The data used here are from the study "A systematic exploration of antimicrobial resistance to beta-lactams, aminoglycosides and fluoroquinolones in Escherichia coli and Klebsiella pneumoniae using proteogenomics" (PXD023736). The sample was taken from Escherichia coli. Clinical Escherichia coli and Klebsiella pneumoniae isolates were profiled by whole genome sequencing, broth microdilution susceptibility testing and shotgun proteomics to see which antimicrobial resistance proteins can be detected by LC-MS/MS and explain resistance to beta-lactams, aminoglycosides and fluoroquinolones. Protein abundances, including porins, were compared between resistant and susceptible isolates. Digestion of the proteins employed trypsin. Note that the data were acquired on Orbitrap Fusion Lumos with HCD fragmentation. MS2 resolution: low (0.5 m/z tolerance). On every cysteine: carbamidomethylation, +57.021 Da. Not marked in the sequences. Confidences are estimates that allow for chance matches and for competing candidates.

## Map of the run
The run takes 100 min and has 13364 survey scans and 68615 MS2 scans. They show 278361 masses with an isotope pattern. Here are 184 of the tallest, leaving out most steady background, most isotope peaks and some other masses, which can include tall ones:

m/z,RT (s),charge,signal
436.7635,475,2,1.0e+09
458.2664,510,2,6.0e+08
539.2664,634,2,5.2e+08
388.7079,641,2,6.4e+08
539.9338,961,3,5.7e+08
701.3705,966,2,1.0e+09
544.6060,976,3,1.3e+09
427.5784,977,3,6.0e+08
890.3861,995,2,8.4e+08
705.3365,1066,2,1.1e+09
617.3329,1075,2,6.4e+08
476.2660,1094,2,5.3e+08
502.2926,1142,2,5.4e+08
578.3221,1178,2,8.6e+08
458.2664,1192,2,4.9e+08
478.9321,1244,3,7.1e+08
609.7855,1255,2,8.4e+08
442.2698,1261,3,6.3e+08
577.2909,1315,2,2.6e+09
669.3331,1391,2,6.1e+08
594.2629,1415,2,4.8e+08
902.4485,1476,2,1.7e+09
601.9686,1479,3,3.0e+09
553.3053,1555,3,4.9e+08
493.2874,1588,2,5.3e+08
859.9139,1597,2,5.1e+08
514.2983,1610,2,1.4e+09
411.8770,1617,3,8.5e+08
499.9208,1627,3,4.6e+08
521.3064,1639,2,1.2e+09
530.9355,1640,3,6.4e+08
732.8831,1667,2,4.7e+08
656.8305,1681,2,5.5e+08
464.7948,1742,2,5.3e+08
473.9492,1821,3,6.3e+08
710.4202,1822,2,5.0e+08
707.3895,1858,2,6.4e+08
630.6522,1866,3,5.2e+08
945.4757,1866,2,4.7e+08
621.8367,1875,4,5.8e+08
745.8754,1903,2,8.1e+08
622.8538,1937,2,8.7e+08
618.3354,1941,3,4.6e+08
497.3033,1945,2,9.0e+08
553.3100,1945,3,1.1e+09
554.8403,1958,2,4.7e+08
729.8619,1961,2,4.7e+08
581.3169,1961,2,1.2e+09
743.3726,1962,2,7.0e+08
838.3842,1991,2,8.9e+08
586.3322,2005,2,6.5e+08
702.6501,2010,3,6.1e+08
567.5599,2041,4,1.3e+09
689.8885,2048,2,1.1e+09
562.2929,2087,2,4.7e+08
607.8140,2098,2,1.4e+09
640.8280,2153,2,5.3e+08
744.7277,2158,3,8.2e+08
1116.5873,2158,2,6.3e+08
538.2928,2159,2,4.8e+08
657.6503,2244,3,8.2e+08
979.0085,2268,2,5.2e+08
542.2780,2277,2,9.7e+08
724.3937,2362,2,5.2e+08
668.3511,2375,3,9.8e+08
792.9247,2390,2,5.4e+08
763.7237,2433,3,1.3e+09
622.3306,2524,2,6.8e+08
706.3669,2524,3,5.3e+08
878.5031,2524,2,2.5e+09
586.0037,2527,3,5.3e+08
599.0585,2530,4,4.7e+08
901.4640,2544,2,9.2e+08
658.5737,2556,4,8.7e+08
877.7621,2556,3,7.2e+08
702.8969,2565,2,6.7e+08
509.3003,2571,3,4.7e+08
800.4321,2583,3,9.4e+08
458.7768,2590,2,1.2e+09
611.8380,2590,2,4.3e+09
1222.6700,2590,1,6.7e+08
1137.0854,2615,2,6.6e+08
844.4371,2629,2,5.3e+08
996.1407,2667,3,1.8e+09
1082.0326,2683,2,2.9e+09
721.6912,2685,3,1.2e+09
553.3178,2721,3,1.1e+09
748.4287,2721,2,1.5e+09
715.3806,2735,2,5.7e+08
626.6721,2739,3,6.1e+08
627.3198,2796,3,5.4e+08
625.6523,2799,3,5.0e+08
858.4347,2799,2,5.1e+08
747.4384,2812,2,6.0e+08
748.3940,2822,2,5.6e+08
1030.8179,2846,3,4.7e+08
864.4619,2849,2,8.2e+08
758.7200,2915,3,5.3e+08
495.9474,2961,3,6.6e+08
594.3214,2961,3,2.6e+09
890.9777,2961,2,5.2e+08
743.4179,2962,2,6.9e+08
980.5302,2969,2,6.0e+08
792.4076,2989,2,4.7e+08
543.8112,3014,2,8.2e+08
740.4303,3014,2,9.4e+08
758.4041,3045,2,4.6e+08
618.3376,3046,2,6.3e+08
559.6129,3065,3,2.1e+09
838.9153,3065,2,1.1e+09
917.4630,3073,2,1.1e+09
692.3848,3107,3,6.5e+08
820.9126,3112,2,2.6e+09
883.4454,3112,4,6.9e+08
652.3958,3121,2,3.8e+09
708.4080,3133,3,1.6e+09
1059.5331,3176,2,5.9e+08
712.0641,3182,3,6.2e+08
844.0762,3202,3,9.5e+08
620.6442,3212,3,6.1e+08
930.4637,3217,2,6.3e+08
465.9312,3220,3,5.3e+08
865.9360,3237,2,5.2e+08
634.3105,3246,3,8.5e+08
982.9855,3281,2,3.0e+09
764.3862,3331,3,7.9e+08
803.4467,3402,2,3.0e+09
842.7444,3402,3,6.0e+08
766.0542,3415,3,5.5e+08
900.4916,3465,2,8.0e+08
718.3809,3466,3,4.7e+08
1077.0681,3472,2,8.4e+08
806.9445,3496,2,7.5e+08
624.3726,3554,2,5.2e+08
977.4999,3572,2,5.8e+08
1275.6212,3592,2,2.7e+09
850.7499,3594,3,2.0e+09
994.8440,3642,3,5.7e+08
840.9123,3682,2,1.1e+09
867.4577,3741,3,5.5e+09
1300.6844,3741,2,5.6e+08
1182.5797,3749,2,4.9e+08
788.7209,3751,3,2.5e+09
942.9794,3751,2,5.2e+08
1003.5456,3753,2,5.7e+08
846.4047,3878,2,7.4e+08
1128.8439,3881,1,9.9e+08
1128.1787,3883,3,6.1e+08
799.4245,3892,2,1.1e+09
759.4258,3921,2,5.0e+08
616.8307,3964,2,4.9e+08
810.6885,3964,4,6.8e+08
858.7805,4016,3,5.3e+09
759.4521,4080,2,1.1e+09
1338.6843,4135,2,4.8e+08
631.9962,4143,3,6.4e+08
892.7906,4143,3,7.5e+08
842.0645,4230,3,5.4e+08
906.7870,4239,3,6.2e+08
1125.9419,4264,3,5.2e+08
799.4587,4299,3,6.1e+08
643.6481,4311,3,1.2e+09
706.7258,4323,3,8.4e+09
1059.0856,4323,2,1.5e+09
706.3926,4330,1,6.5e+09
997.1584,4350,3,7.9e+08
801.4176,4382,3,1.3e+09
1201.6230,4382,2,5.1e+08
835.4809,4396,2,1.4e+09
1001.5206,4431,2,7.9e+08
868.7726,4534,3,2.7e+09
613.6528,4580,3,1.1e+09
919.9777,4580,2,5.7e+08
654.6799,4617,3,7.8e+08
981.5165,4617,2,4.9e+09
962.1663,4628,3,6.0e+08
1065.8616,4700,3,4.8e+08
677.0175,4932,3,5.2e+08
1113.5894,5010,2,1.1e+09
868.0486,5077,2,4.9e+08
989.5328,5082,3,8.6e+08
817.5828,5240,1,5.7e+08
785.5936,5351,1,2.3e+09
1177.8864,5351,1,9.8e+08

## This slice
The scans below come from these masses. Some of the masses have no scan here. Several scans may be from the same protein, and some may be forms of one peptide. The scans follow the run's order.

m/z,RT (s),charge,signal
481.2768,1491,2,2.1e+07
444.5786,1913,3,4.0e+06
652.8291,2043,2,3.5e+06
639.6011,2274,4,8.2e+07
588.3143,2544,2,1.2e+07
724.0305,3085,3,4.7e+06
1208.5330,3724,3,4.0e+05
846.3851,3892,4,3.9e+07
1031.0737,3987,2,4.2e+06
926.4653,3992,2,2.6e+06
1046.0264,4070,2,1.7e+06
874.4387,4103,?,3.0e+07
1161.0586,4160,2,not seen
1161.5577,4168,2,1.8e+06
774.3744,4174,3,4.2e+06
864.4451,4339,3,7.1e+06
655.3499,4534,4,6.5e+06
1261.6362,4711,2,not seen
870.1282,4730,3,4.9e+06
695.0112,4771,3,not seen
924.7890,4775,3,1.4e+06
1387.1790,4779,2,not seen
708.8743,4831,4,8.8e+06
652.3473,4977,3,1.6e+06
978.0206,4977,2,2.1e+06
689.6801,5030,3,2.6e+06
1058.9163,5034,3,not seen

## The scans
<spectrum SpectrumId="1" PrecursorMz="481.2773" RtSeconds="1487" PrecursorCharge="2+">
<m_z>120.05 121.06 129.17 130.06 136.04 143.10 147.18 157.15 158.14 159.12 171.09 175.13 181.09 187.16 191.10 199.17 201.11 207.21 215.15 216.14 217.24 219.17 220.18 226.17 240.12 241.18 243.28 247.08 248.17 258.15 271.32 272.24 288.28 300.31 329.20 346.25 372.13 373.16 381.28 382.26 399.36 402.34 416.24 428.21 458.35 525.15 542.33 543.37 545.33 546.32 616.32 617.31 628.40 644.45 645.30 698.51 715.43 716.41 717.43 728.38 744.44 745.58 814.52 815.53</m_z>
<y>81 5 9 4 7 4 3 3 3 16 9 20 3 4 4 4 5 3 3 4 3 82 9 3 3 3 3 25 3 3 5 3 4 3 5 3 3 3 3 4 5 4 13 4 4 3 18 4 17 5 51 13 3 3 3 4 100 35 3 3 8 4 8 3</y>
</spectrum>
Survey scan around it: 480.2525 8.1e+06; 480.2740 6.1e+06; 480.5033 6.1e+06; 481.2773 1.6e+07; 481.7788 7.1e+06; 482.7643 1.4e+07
Candidate peptides: {"FVVAEQLR": 0.99}
Fragment annotation: y6 at 715.43, a2 at 219.17, y5 at 616.32, y6 M+1 at 716.41, b2 at 247.08, y1 at 175.13, y4 at 545.33, y3 at 416.24, y5 M+1 at 617.31, y7 at 814.52, b5 at 546.32, y2 at 288.28, y7 M+1 at 815.53, b3 at 346.25, y1-H2O at 157.15

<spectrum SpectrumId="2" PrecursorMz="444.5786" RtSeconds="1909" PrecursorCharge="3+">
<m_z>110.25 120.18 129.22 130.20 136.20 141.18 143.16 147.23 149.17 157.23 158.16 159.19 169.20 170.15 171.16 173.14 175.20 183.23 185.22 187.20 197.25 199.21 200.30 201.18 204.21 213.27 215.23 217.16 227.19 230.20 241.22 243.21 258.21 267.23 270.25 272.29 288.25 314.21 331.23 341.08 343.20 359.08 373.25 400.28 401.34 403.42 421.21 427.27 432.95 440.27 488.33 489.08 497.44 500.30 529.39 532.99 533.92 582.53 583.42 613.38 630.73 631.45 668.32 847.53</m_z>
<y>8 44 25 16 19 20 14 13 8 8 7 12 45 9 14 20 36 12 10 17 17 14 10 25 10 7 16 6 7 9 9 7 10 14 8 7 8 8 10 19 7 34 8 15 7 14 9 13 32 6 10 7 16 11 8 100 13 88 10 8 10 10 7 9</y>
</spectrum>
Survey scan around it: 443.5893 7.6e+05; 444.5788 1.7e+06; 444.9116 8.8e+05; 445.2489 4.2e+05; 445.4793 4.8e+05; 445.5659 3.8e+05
Candidate peptides: {"APVAESFIWRR": 0.99}
Fragment annotation: y8++ at 532.99, y9++ at 582.53, b2 at 169.20, imm(F) at 120.18, y1 at 175.20, y6++ at 432.95, a2 at 141.18, y7++ at 497.44, imm(W) at 159.19, y3-NH3 at 500.30, y2 at 331.23, y10+++ at 421.21, y4-NH3 at 613.38, y2-NH3 at 314.21

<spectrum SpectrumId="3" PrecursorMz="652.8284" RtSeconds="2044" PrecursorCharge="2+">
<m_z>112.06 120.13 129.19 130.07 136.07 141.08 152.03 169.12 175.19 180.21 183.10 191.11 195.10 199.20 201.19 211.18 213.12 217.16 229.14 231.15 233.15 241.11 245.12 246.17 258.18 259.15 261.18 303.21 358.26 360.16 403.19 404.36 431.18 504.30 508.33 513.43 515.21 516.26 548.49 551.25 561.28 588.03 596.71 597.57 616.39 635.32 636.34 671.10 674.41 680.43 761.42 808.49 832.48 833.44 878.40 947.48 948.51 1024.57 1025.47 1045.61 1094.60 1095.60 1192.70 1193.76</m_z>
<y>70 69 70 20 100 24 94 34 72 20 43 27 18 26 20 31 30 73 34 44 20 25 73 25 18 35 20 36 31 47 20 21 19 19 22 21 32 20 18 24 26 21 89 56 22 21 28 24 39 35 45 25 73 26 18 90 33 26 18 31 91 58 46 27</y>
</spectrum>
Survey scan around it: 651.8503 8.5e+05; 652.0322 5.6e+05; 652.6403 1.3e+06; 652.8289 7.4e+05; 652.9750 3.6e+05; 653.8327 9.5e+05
Candidate peptides: {"LPFDASIEEQR": 0.99}
Fragment annotation: y9 at 1094.60, y8 at 947.48, y7 at 832.48, y1 at 175.19, imm(F) at 120.13, y9 M+1 at 1095.60, y6 at 761.42, a2 at 183.10, y5 at 674.41, y2 at 303.21, y8 M+1 at 948.51, b2 at 211.18, b3 at 358.26, y7 M+1 at 833.44, y4 at 561.28

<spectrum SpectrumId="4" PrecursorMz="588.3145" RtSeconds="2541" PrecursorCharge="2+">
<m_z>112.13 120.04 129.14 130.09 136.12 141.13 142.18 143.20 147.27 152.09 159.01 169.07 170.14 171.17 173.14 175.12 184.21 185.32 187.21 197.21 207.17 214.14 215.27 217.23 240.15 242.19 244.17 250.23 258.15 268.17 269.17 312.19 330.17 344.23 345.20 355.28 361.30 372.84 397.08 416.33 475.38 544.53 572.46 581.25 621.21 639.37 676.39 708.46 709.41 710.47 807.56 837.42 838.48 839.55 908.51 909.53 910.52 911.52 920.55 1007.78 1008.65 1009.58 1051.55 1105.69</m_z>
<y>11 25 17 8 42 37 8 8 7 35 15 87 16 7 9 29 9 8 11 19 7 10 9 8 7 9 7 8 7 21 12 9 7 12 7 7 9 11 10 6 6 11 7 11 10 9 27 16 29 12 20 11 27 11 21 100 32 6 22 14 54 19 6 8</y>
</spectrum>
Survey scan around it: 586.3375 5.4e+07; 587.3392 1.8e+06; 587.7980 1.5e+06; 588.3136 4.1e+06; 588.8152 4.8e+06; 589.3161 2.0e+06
Candidate peptides: {"APVAESFIWR": 0.99}
Fragment annotation: b2 at 169.07, a2 at 141.13, y1 at 175.12, imm(F) at 120.04, b3 at 268.17, y7 at 908.51, y5 at 708.46, imm(W) at 159.01, y2-NH3 at 344.23, y6 at 837.42, y2 at 361.30, b3-H2O at 250.23, a3 at 240.15

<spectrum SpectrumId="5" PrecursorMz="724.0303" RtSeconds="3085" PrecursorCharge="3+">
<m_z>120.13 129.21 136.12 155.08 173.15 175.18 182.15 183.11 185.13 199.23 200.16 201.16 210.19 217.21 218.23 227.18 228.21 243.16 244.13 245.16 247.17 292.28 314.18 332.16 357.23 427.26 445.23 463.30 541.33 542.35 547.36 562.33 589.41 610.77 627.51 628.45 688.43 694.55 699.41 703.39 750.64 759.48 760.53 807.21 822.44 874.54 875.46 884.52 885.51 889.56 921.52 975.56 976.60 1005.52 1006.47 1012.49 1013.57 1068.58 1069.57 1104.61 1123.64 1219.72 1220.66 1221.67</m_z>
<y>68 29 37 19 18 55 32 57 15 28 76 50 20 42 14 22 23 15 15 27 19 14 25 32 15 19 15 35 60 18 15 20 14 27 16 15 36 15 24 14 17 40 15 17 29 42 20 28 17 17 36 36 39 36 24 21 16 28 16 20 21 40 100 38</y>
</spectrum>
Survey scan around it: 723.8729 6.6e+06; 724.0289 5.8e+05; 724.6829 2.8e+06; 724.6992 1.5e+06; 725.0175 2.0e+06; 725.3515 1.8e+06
Candidate peptides: {"EAMLLLLDQMQGQHVGSGSR": 0.99}
Fragment annotation: b2-H2O at 183.11, y1 at 175.18, y5 at 463.30, b3 at 332.16, y9 at 884.52, y2-NH3 at 245.16, b3-H2O at 314.18, y7 at 699.41, y10 at 1012.49, y6 at 562.33, b4-H2O at 427.26, a2 at 173.15, y9 M+1 at 885.51, y15++ at 807.21, y14++ at 750.64, y10 M+1 at 1013.57, y12-H2O++ at 627.51, y2-H2O at 244.13, b4 at 445.23

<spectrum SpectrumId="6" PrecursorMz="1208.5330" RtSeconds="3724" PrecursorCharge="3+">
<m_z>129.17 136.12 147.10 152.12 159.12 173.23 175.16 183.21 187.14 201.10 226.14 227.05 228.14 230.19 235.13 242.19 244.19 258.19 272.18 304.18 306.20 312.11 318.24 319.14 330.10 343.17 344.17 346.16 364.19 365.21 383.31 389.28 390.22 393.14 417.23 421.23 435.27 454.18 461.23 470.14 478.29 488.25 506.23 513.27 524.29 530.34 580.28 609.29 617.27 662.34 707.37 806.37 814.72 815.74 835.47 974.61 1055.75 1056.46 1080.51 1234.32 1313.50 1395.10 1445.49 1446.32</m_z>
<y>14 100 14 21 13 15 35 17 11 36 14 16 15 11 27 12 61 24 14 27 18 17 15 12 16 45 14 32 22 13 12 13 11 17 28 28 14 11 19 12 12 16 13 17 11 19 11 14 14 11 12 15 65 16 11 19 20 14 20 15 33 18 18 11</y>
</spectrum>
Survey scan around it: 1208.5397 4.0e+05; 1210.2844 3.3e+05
Candidate peptides: {"EAYAADITYGTNNEYGFDYLRDNMAFSPEER via the M+1 peak": 0.30, "EAYAADITYGTNNEYGFDYLRDN(+0.98)MAFSPEER": 0.25, "EAYAADITYGTNN(+0.98)EYGFDYLRDNMAFSPEER": 0.15, "EAYAADITYGTN(+0.98)NEYGFDYLRDNMAFSPEER": 0.15, "other": 0.15}
Fragment annotation, assuming the first: imm(Y) at 136.12, y13++ at 814.72, b2 at 201.10, y1 at 175.16, y22++ at 1313.50, b3-H2O at 346.16, b4-H2O at 417.23, y2 at 304.18, b3 at 364.19, y9 at 1080.51, y17++ at 1055.75, y4 at 530.34, y24++ at 1445.49, y4-NH3 at 513.27, b5-H2O at 488.25, y20++ at 1234.32, y5 at 617.27, b4 at 435.27, b5 at 506.23, a5 at 478.29, y7 at 835.47

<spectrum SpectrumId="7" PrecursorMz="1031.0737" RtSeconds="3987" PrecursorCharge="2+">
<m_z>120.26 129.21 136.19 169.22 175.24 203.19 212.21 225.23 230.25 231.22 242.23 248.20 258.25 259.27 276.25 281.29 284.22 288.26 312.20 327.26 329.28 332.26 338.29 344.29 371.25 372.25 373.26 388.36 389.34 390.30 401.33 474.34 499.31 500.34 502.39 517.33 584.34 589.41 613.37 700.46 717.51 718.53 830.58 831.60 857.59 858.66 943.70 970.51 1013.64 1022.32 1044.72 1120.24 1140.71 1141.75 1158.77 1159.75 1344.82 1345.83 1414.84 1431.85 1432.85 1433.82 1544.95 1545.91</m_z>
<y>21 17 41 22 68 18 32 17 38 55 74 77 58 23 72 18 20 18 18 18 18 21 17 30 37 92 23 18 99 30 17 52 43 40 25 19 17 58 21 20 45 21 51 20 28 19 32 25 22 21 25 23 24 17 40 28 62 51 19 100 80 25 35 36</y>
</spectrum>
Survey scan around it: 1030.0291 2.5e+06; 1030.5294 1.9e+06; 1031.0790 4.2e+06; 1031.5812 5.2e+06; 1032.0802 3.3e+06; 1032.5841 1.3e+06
Candidate peptides: {"QFLQLSGDNTLLQTTLLR": 0.99}
Fragment annotation: y13 at 1431.85, b3 at 389.34, b3-NH3 at 372.25, y13 M+1 at 1432.85, a2 at 248.20, b2 at 276.25, y1 at 175.24, y12 at 1344.82, b2-H2O at 258.25, y12 M+1 at 1345.83, b6 at 717.51, b4-H2O at 499.31, b3-H2O at 371.25, y14 M+1 at 1545.91, y14 at 1544.95, b3 M+1 at 390.30, y4 at 502.39, b3-NH3 M+1 at 373.26, imm(F) at 120.26, p-H2O++ at 1022.32, b5-NH3 at 613.37, b6 M+1 at 718.53, b6-NH3 at 700.46, y13-NH3 at 1414.84, b4 at 517.33, y2 at 288.26, y3 at 401.33

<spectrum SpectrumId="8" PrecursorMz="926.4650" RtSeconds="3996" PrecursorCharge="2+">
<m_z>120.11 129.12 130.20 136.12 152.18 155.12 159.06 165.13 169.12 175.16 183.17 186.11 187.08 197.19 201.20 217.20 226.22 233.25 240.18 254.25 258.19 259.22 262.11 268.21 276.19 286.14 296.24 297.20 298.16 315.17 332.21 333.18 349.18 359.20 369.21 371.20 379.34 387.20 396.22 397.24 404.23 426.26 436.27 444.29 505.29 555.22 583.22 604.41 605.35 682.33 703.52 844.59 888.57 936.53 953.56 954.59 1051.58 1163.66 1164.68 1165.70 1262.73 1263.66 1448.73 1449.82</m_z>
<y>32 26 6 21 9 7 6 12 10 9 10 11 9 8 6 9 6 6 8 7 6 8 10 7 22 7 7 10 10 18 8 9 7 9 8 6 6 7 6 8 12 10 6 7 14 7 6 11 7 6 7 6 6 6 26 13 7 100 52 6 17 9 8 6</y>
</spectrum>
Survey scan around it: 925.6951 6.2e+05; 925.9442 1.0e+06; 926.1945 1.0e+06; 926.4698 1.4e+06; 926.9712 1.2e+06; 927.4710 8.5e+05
Candidate peptides: {"FQQGEVPLPSFWGGFR": 0.99}
Fragment annotation: y10 at 1163.66, y10 M+1 at 1164.68, y8 at 953.56, b2 at 276.19, y11 at 1262.73, y8 M+1 at 954.59, b3 at 404.23, y5-H2O at 604.41, y1 at 175.16, y11 M+1 at 1263.66, b2-NH3 at 259.22, y13 at 1448.73, b4-NH3 at 444.29, b3-NH3 at 387.20, y8-NH3 at 936.53, y4 at 436.27, imm(W) at 159.06, b2-H2O at 258.19, y13 M+1 at 1449.82, y3 at 379.34

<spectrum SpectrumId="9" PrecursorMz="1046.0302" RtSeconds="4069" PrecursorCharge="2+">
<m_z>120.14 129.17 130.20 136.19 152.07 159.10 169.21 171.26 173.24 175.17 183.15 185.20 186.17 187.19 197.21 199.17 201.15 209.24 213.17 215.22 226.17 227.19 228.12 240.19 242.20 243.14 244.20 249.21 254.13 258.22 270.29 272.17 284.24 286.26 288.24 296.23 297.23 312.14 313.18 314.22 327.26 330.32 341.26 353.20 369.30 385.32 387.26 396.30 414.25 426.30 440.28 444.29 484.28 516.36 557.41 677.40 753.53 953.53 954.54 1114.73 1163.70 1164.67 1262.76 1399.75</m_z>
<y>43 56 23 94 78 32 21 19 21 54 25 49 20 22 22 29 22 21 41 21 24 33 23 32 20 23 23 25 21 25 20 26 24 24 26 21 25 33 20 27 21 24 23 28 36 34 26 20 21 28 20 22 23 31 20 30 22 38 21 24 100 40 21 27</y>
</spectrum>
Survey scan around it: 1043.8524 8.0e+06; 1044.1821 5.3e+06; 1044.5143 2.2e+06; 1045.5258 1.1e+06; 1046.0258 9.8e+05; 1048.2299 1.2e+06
Against scan 8, this peptide measures about 239.13 Da heavier. The peaks in common include scan 8's y1, y8, y10 and y11.
Candidate peptides: {"(-17.03)-QKFQQGEVPLPSFWGGFR": 0.90}
Fragment annotation: y10 at 1163.70, y1 at 175.17, imm(F) at 120.14, y10 M+1 at 1164.67, y8 at 953.53, b3-H2O at 369.30, imm(W) at 159.10, b2 at 240.19, b3 at 387.26, y11 at 1262.76, y8 M+1 at 954.54

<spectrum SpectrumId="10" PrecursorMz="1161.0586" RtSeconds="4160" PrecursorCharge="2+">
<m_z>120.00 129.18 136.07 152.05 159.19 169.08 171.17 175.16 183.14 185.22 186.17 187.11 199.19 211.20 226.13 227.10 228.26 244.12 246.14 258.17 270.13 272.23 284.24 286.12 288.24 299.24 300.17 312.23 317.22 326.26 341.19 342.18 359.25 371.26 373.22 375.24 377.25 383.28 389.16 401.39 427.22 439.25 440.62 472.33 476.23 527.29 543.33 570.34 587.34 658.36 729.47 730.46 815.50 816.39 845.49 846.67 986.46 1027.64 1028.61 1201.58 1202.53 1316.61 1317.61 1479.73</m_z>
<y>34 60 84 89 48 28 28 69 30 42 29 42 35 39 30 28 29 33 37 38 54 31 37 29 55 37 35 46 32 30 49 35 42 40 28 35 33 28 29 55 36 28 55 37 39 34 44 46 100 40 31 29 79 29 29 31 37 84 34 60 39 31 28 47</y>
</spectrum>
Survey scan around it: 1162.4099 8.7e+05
Candidate peptides: {"ADTALWALYDSQGNPMPLMAR": 0.99}
Fragment annotation: y5 at 587.34, imm(Y) at 136.07, y7 at 815.50, y1 at 175.16, y11 at 1201.58, b3 at 288.24, b3-H2O at 270.13, b4-H2O at 341.19, y13 at 1479.73, b4 or y3-H2O at 359.25, b2 at 187.11, b6 at 658.36, y11 M+1 at 1202.53, b5 or y4-H2O at 472.33, y2 at 246.14, y9 at 986.46, y3 at 377.25, y12 at 1316.61, b7 at 729.47, y7 M+1 at 816.39, y2-H2O at 228.26, b2-H2O at 169.08

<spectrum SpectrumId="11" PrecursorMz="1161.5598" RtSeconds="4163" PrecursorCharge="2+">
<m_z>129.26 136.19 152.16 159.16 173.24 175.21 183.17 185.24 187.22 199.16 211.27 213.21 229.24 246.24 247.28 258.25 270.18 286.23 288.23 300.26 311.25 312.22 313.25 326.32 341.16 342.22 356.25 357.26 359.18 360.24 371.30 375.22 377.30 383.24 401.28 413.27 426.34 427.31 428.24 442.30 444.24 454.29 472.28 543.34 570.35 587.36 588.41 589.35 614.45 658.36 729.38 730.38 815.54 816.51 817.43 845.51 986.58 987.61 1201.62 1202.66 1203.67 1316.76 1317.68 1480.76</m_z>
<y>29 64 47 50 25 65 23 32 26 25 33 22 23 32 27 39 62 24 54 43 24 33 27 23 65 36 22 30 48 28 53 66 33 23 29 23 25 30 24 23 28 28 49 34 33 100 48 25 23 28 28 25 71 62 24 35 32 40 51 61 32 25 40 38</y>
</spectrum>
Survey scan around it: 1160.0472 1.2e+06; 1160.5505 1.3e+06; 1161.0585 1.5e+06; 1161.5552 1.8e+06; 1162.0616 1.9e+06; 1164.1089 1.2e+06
Candidate peptides: {"ADTALWALYDSQGNPMPLMAR via the M+1 peak": 0.50, "ADTALWALYDSQGN(+0.98)PMPLMAR": 0.45}
The 1 Da shift has two readings: isotope or deamidation.
Fragment annotation, assuming the first: y5 at 587.36, y7 at 815.54, y1 at 175.21, b4-H2O at 341.16, imm(Y) at 136.19, b3-H2O at 270.18, b3 at 288.23, y11 at 1201.62, imm(W) at 159.16, b5 at 472.28, b4 at 359.18, y5 M+1 at 588.41, b9-H2O at 987.61, b12-H2O at 1317.68, y3 at 377.30, y9 at 986.58, y2 at 246.24, b5-H2O at 454.29, a5 at 444.24, b6 at 658.36, b7 at 729.38, b2 at 187.22, y12 at 1316.76, y2-NH3 at 229.24

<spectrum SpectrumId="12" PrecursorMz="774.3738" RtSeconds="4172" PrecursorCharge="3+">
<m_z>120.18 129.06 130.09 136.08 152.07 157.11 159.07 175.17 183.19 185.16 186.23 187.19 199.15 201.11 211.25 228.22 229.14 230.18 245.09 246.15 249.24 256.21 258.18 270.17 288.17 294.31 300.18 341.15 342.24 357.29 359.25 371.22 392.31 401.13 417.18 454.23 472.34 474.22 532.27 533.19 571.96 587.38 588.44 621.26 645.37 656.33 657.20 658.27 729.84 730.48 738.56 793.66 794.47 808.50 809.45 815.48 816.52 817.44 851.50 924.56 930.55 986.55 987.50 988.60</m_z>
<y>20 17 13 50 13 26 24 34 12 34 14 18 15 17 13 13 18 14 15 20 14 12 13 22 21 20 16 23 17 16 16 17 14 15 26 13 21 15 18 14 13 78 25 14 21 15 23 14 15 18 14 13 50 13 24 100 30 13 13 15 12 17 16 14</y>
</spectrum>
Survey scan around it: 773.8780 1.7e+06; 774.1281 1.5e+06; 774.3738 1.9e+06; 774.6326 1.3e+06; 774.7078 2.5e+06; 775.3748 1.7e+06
The same neutral mass as scan 10, in a different charge state and at about the same time. The peaks in common include scan 10's b2, b3, y1, y2, y5, y7 and y9.
Candidate peptides: {"ADTALWALYDSQGNPMPLMAR": 0.99}
Fragment annotation: y7 at 815.48, y5 at 587.38, imm(Y) at 136.08, y1 at 175.17, y7 M+1 at 816.52, y1-H2O at 157.11, y5 M+1 at 588.44, b4-H2O at 341.15, b3-H2O at 270.17, b5 or y4-H2O at 472.34, b3 at 288.17, y2 at 246.15, y5++ at 294.31, y2-NH3 at 229.14, b2 at 187.19, y9 at 986.55, b4 at 359.25, y2-H2O at 228.22

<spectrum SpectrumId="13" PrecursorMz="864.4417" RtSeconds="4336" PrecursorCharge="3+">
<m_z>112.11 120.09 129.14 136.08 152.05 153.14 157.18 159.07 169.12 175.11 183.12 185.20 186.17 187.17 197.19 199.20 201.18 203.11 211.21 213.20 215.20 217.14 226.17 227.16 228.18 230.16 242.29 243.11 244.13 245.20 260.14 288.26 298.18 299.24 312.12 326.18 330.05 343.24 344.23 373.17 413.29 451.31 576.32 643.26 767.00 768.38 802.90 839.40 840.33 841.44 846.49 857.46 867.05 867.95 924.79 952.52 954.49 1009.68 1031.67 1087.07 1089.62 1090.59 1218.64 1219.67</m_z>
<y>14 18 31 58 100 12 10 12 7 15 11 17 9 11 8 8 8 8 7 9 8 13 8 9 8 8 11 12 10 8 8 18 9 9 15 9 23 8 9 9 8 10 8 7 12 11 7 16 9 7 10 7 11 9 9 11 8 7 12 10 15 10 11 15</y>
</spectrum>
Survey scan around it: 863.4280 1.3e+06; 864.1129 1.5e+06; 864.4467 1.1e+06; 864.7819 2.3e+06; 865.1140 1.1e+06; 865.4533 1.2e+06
Candidate peptides: {"GVMLQ(+0.98)TLDSLWKEHLAAMDYLR": 0.20, "GVMLQTLDSLWKEHLAAMDYLR via the M+1 peak": 0.20, "other": 0.60}
Fragment annotation, assuming the first: imm(Y) at 136.08, a2 at 129.14, y2 at 288.26, y7 at 839.40, y9 at 1089.62, y1 at 175.11, y17++ at 1031.67, imm(W) at 159.07, y12++ at 767.00, y10 at 1218.64, y6 at 768.38, y14++ at 867.05, y8 at 952.52, y18-H2O++ at 1087.07, b2 at 157.18, y9 M+1 at 1090.59, y3 at 451.31, y7 M+1 at 840.33, y15++ at 924.79, a3 at 260.14, y3++ at 226.17, b4++ at 201.18

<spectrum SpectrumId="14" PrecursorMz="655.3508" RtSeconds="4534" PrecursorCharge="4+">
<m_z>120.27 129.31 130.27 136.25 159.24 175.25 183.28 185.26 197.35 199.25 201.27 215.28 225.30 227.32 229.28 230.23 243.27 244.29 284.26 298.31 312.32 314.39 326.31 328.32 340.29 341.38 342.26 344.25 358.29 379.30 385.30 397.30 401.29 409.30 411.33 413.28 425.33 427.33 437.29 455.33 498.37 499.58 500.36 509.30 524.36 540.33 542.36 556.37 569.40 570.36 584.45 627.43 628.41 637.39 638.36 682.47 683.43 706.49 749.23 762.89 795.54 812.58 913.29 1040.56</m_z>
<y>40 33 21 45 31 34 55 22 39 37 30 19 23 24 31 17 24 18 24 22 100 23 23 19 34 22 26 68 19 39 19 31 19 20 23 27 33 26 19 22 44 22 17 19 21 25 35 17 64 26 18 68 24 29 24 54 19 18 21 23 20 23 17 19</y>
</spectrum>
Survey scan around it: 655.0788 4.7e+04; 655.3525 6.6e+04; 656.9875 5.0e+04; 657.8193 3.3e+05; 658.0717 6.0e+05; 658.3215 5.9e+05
Candidate peptides: {"TPERWEQLKDQIVEALLAWHR": 0.99}
Fragment annotation: y2 at 312.32, y4 at 569.40, y5 at 682.47, y3 at 498.37, b2 at 199.25, b13+++ at 542.36, y1 at 175.25, imm(W) at 159.24, y4 M+1 at 570.36, b12++ at 762.89, b13++ at 812.58, y6 at 795.54, b8 at 1040.56, b3 at 328.32, b12+++ at 509.30, y5 M+1 at 683.43, b11++ at 706.49

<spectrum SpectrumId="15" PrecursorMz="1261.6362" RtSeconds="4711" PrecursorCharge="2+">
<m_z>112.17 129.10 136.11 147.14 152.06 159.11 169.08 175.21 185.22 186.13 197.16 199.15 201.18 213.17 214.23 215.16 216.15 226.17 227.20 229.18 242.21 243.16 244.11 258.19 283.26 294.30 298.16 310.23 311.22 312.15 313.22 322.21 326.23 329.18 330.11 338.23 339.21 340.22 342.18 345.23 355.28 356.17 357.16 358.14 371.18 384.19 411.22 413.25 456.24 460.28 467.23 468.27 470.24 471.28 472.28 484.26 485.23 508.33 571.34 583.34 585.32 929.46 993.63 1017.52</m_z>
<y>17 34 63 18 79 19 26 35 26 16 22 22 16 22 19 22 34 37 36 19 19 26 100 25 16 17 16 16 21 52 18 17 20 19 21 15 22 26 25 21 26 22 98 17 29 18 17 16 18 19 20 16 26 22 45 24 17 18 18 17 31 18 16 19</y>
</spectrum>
Candidate peptides: {"NELLDVSDVSETINSIREDVFK": 0.90}
Fragment annotation: b2 at 244.11, b3 at 357.16, b2-H2O at 226.17, y1-H2O at 129.10, a2 at 216.15, b5 at 585.32, b3-NH3 at 340.22, b4 at 470.24, b3-H2O at 339.21, a3 at 329.18, y1 at 147.14, y4 at 508.33, b3 M+1 at 358.14, y2 at 294.30, y8 at 993.63

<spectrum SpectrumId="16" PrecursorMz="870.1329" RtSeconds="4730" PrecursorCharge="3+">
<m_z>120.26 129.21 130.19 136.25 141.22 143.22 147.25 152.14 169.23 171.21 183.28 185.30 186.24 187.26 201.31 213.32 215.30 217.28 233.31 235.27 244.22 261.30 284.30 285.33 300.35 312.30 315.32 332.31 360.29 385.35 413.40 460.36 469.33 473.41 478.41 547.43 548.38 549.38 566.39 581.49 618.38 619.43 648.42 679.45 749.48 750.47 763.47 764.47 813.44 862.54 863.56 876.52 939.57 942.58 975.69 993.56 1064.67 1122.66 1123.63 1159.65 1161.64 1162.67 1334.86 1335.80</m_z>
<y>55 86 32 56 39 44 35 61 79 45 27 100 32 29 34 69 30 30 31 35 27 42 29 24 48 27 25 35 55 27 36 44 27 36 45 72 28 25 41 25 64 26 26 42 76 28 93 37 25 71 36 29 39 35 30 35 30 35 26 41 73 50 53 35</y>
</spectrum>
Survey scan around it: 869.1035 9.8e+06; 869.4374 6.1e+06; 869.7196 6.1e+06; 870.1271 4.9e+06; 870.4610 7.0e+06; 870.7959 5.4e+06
Candidate peptides: {"VIFLVPHGWAVDIPAMLMASQGQK": 0.99}
Fragment annotation: a2 at 185.30, y1-H2O at 129.21, y7 at 749.48, y11 at 1161.64, y5 at 547.43, y8 at 862.54, b2 at 213.32, y6 at 618.38, imm(F) at 120.26, b3 at 360.29, b12 at 1334.86, y11 M+1 at 1162.67, y4 at 460.36, b4 at 473.41, y9 at 993.56, b12 M+1 at 1335.80, y1 at 147.25, y3 at 332.31, y10 at 1064.67, y5 M+1 at 548.38, y7 M+1 at 750.47, y6 M+1 at 619.43, y3-NH3 at 315.32, y11++ at 581.49

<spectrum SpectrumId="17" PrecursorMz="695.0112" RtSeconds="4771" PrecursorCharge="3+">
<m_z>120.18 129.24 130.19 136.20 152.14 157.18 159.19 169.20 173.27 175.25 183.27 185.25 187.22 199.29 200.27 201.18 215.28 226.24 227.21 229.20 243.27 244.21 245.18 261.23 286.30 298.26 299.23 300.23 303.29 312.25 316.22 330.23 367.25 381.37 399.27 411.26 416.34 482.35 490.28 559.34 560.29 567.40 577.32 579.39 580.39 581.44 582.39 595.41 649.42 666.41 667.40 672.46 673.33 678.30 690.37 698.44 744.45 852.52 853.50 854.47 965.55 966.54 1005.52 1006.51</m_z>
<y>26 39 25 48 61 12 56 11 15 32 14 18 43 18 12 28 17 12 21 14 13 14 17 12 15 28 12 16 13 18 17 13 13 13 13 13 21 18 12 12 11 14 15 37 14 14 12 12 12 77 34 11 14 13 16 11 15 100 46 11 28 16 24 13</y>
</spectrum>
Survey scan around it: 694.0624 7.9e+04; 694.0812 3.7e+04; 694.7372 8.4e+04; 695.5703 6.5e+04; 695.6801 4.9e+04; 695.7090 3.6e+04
Candidate peptides: {"LM(+15.99)DNSLAEDLLWSYLQR": 0.99}
Fragment annotation: y6 at 852.52, y5 at 666.41, y2++ at 152.14, imm(W) at 159.19, imm(Y) at 136.20, y6 M+1 at 853.50, y4 at 579.39, y5 M+1 at 667.40, y1 at 175.25, y7 at 965.55, b9 at 1005.52, y3 at 416.34, y7 M+1 at 966.54, b6 at 690.37, b5 at 577.32, y4 M+1 at 580.39, b6-NH3 at 673.33, y3-NH3 at 399.27, y2 at 303.29, b9 M+1 at 1006.51, y5-NH3 at 649.42, b2 at 261.23, b4 at 490.28, y1-H2O at 157.18

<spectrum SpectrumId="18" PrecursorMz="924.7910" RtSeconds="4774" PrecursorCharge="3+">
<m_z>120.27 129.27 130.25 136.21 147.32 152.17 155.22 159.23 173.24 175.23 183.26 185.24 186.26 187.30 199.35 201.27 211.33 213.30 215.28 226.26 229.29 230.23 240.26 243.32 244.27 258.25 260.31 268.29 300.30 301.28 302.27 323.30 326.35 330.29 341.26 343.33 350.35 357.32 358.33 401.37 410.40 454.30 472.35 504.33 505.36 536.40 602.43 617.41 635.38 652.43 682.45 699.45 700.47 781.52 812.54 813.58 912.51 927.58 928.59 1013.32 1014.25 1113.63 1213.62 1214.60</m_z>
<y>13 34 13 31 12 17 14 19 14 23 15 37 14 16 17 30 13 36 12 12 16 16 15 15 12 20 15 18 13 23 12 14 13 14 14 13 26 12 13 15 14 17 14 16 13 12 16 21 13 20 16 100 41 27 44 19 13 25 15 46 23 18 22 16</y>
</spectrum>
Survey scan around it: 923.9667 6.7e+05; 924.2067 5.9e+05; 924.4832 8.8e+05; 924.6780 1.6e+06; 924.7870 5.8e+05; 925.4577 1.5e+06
Candidate peptides: {"ATIDAYIPPQSLEEMWDIPGLQER": 0.99}
Fragment annotation: y6 at 699.45, y17++ at 1013.32, y7 at 812.54, imm(Y) at 136.21, b4++ at 201.27, y6++ at 350.35, y8 at 927.58, y1 at 175.23, b6-H2O at 617.41, a3 at 258.25, y7 M+1 at 813.58, imm(W) at 159.23, b3-H2O at 268.29, y9 at 1113.63, b5-H2O at 454.30, y5 at 602.43, y6-NH3 at 682.45, b4 at 401.37, y8 M+1 at 928.59, b2 at 173.24, b2-H2O at 155.22, b5 at 472.35, b6 at 635.38

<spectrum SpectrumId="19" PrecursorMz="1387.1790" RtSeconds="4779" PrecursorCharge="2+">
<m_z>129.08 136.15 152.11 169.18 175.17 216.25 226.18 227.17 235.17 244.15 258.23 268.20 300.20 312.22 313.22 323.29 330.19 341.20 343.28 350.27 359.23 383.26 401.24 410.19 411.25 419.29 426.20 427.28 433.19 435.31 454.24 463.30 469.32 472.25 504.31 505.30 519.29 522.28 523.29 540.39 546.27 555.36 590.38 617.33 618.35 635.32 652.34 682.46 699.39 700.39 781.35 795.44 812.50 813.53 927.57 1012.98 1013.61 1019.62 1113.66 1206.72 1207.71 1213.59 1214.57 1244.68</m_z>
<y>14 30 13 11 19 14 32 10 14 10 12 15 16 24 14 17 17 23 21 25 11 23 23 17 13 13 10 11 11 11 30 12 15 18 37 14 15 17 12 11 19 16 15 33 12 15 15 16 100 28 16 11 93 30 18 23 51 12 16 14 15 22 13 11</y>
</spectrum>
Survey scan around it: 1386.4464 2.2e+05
Candidate peptides: {"ATIDAYIPPQSLEEMWDIPGLQER via the M+1 peak": 0.75, "ATIDAYIPPQ(+0.98)SLEEMWDIPGLQER": 0.15}
Fragment annotation, assuming the first: y6 at 699.39, y7 at 812.50, b6-H2O at 617.33, imm(Y) at 136.15, y7 M+1 at 813.53, b5-H2O at 454.24, y6 M+1 at 700.39, y17++ at 1012.98, b4 at 401.24, b4-H2O at 383.26, y1 at 175.17, b5 at 472.25, y8 at 927.57, y9 at 1113.66, b3-H2O at 268.20, b6 at 635.32, b6-H2O M+1 at 618.35, a3 at 258.23, y10 at 1244.68, y7-NH3 at 795.44

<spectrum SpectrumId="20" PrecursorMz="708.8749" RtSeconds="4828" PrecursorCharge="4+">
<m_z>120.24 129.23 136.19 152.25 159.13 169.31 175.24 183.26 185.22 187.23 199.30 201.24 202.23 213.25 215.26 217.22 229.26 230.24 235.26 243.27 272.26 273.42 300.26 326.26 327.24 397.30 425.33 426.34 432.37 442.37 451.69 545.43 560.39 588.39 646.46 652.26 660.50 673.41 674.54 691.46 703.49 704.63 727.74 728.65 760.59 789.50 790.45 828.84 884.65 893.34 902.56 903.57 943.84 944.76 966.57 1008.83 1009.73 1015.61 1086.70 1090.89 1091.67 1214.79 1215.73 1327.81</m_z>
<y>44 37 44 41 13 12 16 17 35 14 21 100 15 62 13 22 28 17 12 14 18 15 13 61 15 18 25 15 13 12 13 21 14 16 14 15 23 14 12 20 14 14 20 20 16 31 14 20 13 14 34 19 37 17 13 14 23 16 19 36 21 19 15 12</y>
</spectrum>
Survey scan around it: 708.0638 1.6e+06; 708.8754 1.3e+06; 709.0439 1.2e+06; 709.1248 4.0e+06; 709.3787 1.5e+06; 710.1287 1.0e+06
Candidate peptides: {"DLPDLVYMTEAEKIQAIIEDIKER": 0.99}
Fragment annotation: a2 at 201.24, b3 at 326.26, imm(Y) at 136.19, y16++ at 943.84, y18++ at 1090.89, y7 at 902.56, y6 at 789.50, b2 at 229.26, y5 at 660.50, y4 at 545.43, y14++ at 828.84, y10 at 1214.79, y9 at 1086.70, y7 M+1 at 903.57, y19+++ at 760.59, y1 at 175.24, y8 at 1015.61, y10 M+1 at 1215.73, y17+++ at 673.41, y6 M+1 at 790.45, y15++ at 893.34, y3 at 432.37, y11 at 1327.81

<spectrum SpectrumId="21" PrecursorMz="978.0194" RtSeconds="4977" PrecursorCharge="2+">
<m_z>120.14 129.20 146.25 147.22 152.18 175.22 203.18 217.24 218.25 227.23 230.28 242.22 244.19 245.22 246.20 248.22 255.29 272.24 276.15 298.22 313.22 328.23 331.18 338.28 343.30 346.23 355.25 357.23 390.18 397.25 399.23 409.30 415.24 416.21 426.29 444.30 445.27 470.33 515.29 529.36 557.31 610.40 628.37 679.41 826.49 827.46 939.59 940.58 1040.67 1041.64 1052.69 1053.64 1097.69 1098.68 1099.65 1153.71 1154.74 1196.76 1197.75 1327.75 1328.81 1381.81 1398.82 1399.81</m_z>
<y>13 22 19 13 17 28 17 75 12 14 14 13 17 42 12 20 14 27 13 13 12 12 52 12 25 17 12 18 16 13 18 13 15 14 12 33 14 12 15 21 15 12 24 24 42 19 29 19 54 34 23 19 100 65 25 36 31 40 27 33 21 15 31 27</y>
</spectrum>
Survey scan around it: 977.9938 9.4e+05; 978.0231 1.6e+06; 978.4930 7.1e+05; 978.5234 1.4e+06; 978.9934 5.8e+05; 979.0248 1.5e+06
Candidate peptides: {"SDQLLAMVGPGLMLWAPR": 0.99}
Fragment annotation: y10 at 1097.69, y10 M+1 at 1098.68, y9 at 1040.67, b3 at 331.18, y11 at 1196.76, y9 M+1 at 1041.64, b4 at 444.30, y12 at 1327.75, y13 at 1398.82, y1 at 175.22, y2 at 272.24, y11 M+1 at 1197.75, y13 M+1 at 1399.81, y3 at 343.30, b6 at 628.37, y4 at 529.36, y12 M+1 at 1328.81, b2 at 203.18, y13-NH3 at 1381.81, b5 at 557.31, y2-NH3 at 255.29, b6-H2O at 610.40, b4-H2O at 426.29, b3-H2O at 313.22

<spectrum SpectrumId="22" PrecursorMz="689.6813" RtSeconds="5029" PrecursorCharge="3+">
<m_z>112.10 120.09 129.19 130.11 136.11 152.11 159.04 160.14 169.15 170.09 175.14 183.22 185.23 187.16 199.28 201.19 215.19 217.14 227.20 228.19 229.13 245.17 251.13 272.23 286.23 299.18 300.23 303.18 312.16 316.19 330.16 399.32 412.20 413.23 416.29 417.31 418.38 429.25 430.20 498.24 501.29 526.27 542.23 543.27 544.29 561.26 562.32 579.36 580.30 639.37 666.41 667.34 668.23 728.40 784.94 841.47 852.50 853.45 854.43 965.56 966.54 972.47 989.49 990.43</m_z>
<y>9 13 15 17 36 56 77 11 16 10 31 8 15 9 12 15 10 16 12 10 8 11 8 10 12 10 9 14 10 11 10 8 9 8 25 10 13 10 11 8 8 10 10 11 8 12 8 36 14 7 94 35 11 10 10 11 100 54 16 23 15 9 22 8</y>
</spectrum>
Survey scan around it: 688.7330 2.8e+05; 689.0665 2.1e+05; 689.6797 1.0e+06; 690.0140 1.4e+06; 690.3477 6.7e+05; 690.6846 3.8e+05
Relative to scan 17, this peptide measures about 15.99 Da lighter. Recurring here: that scan's y1, y2, y2++, y3, y4, y5, y6 and y7. Shifted by that mass: scan 17's b2 to 245.17, b5 to 561.26, b9 to 989.49.
Candidate peptides: {"LMDNSLAEDLLWSYLQR": 0.99}
Fragment annotation: y6 at 852.50, y5 at 666.41, imm(W) at 159.04, y2++ at 152.11, y6 M+1 at 853.45, y4 at 579.36, imm(Y) at 136.11, y5 M+1 at 667.34, y1 at 175.14, y3 at 416.29, y7 at 965.56, b9 at 989.49, a2 at 217.14, y7 M+1 at 966.54, y4 M+1 at 580.30, y2 at 303.18, b2-H2O at 227.20, b5 at 561.26, y2-NH3 at 286.23, b2 at 245.17, b7-NH3 at 728.40, y3 M+1 at 417.31, b9 M+1 at 990.43, y3-NH3 at 399.32

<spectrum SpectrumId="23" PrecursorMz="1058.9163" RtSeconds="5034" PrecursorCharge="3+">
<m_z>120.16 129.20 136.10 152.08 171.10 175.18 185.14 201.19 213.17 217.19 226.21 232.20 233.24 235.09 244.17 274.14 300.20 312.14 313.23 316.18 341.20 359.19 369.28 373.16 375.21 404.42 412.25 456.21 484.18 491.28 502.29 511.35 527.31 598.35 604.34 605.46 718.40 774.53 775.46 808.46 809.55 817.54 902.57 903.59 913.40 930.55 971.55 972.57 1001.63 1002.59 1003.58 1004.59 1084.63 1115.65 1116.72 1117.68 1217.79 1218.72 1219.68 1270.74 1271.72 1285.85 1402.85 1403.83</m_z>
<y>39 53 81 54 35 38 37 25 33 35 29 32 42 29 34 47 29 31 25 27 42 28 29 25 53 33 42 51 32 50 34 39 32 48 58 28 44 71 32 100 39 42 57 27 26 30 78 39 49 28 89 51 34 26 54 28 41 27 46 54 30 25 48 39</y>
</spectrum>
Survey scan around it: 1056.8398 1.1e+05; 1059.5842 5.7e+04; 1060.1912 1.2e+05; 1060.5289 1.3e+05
Candidate peptides: {"VPHIGDVVLAIGNPYNLGQTITQGIISATGR": 0.99}
Fragment annotation: y10 at 1003.58, imm(Y) at 136.10, y8 at 774.53, y6 at 604.34, y9 at 902.57, y11 at 1116.72, y10 M+1 at 1004.59, y5 at 491.28, b10 at 1001.63, y14 at 1402.85, b7 at 718.40, b8 at 817.54, y12 at 1217.79, y14 M+1 at 1403.83, y1 at 175.18, y10++ at 502.29, y4 at 404.42, y2 at 232.20, y8 M+1 at 775.46, b9 at 930.55, y7++ at 359.19, y11 M+1 at 1117.68, y6 M+1 at 605.46, y12 M+1 at 1218.72, y9 M+1 at 903.59, b3-H2O or y3-NH3 at 316.18, b13 at 1285.85

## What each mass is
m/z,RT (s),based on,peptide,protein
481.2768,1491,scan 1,FVVAEQLR,manC2
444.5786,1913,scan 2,APVAESFIWRR,ycbJ
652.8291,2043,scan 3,LPFDASIEEQR,cytR
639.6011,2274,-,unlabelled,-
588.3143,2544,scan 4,APVAESFIWR,ycbJ
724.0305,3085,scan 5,EAMLLLLDQMQGQHVGSGSR,cytR
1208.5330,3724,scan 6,EAYAADITYGTNNEYGFDYLRDNMAFSPEER via the M+1 peak (only a guess),"secA, if the peptide is right"
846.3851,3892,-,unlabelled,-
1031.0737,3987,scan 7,QFLQLSGDNTLLQTTLLR,manC2
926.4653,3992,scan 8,FQQGEVPLPSFWGGFR,pdxH
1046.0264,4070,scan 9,(-17.03)-QKFQQGEVPLPSFWGGFR,pdxH
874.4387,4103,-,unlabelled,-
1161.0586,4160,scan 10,ADTALWALYDSQGNPMPLMAR,ycbJ
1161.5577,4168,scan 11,ADTALWALYDSQGNPMPLMAR via the M+1 peak (uncertain),ycbJ
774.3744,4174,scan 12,ADTALWALYDSQGNPMPLMAR,ycbJ
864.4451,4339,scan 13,GVMLQ(+0.98)TLDSLWKEHLAAMDYLR (only a guess),"secA, if the peptide is right"
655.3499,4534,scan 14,TPERWEQLKDQIVEALLAWHR,ycbJ
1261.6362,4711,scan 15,NELLDVSDVSETINSIREDVFK,secA
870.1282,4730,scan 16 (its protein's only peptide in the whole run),VIFLVPHGWAVDIPAMLMASQGQK,lpxM (rests on one peptide)
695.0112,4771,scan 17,LM(+15.99)DNSLAEDLLWSYLQR,ycbJ
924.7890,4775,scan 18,ATIDAYIPPQSLEEMWDIPGLQER,secA
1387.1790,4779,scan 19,ATIDAYIPPQSLEEMWDIPGLQER via the M+1 peak (modification uncertain),secA
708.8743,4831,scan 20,DLPDLVYMTEAEKIQAIIEDIKER,secA
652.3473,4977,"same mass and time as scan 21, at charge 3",SDQLLAMVGPGLMLWAPR,ycbJ
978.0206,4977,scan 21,SDQLLAMVGPGLMLWAPR,ycbJ
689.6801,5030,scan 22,LMDNSLAEDLLWSYLQR,ycbJ
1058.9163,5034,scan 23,VPHIGDVVLAIGNPYNLGQTITQGIISATGR,degS

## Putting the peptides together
- Scans 1 and 7: 2 peptides of Mannose-1-phosphate guanylyltransferase 2 (manC2, O85342). These scans cover residues 30-47 and 66-73 of its 482 residues.
- Scans 2, 4, 10, 11, 12, 14, 17, 21 and 22: 6 peptides of Uncharacterized protein YcbJ (ycbJ, P0AB04). These scans cover residues 26-46, 106-126, 211-228 and 235-262 of its 297 residues.
- Scans 3 and 5: 2 peptides of HTH-type transcriptional repressor CytR (cytR, P0ACN9). These scans cover residues 134-144 and 306-325 of its 341 residues.
- Scans 8 and 9: 2 peptides of Pyridoxine/pyridoxamine 5'-phosphate oxidase (pdxH, Q8X647). These scans cover residues 165-182 of its 218 residues.
- Scans 15, 18, 19 and 20: 3 peptides of Protein translocase subunit SecA (secA, P10408). These scans cover residues 422-445 and 664-709 of its 901 residues. Scans 6 and 13 may belong here too.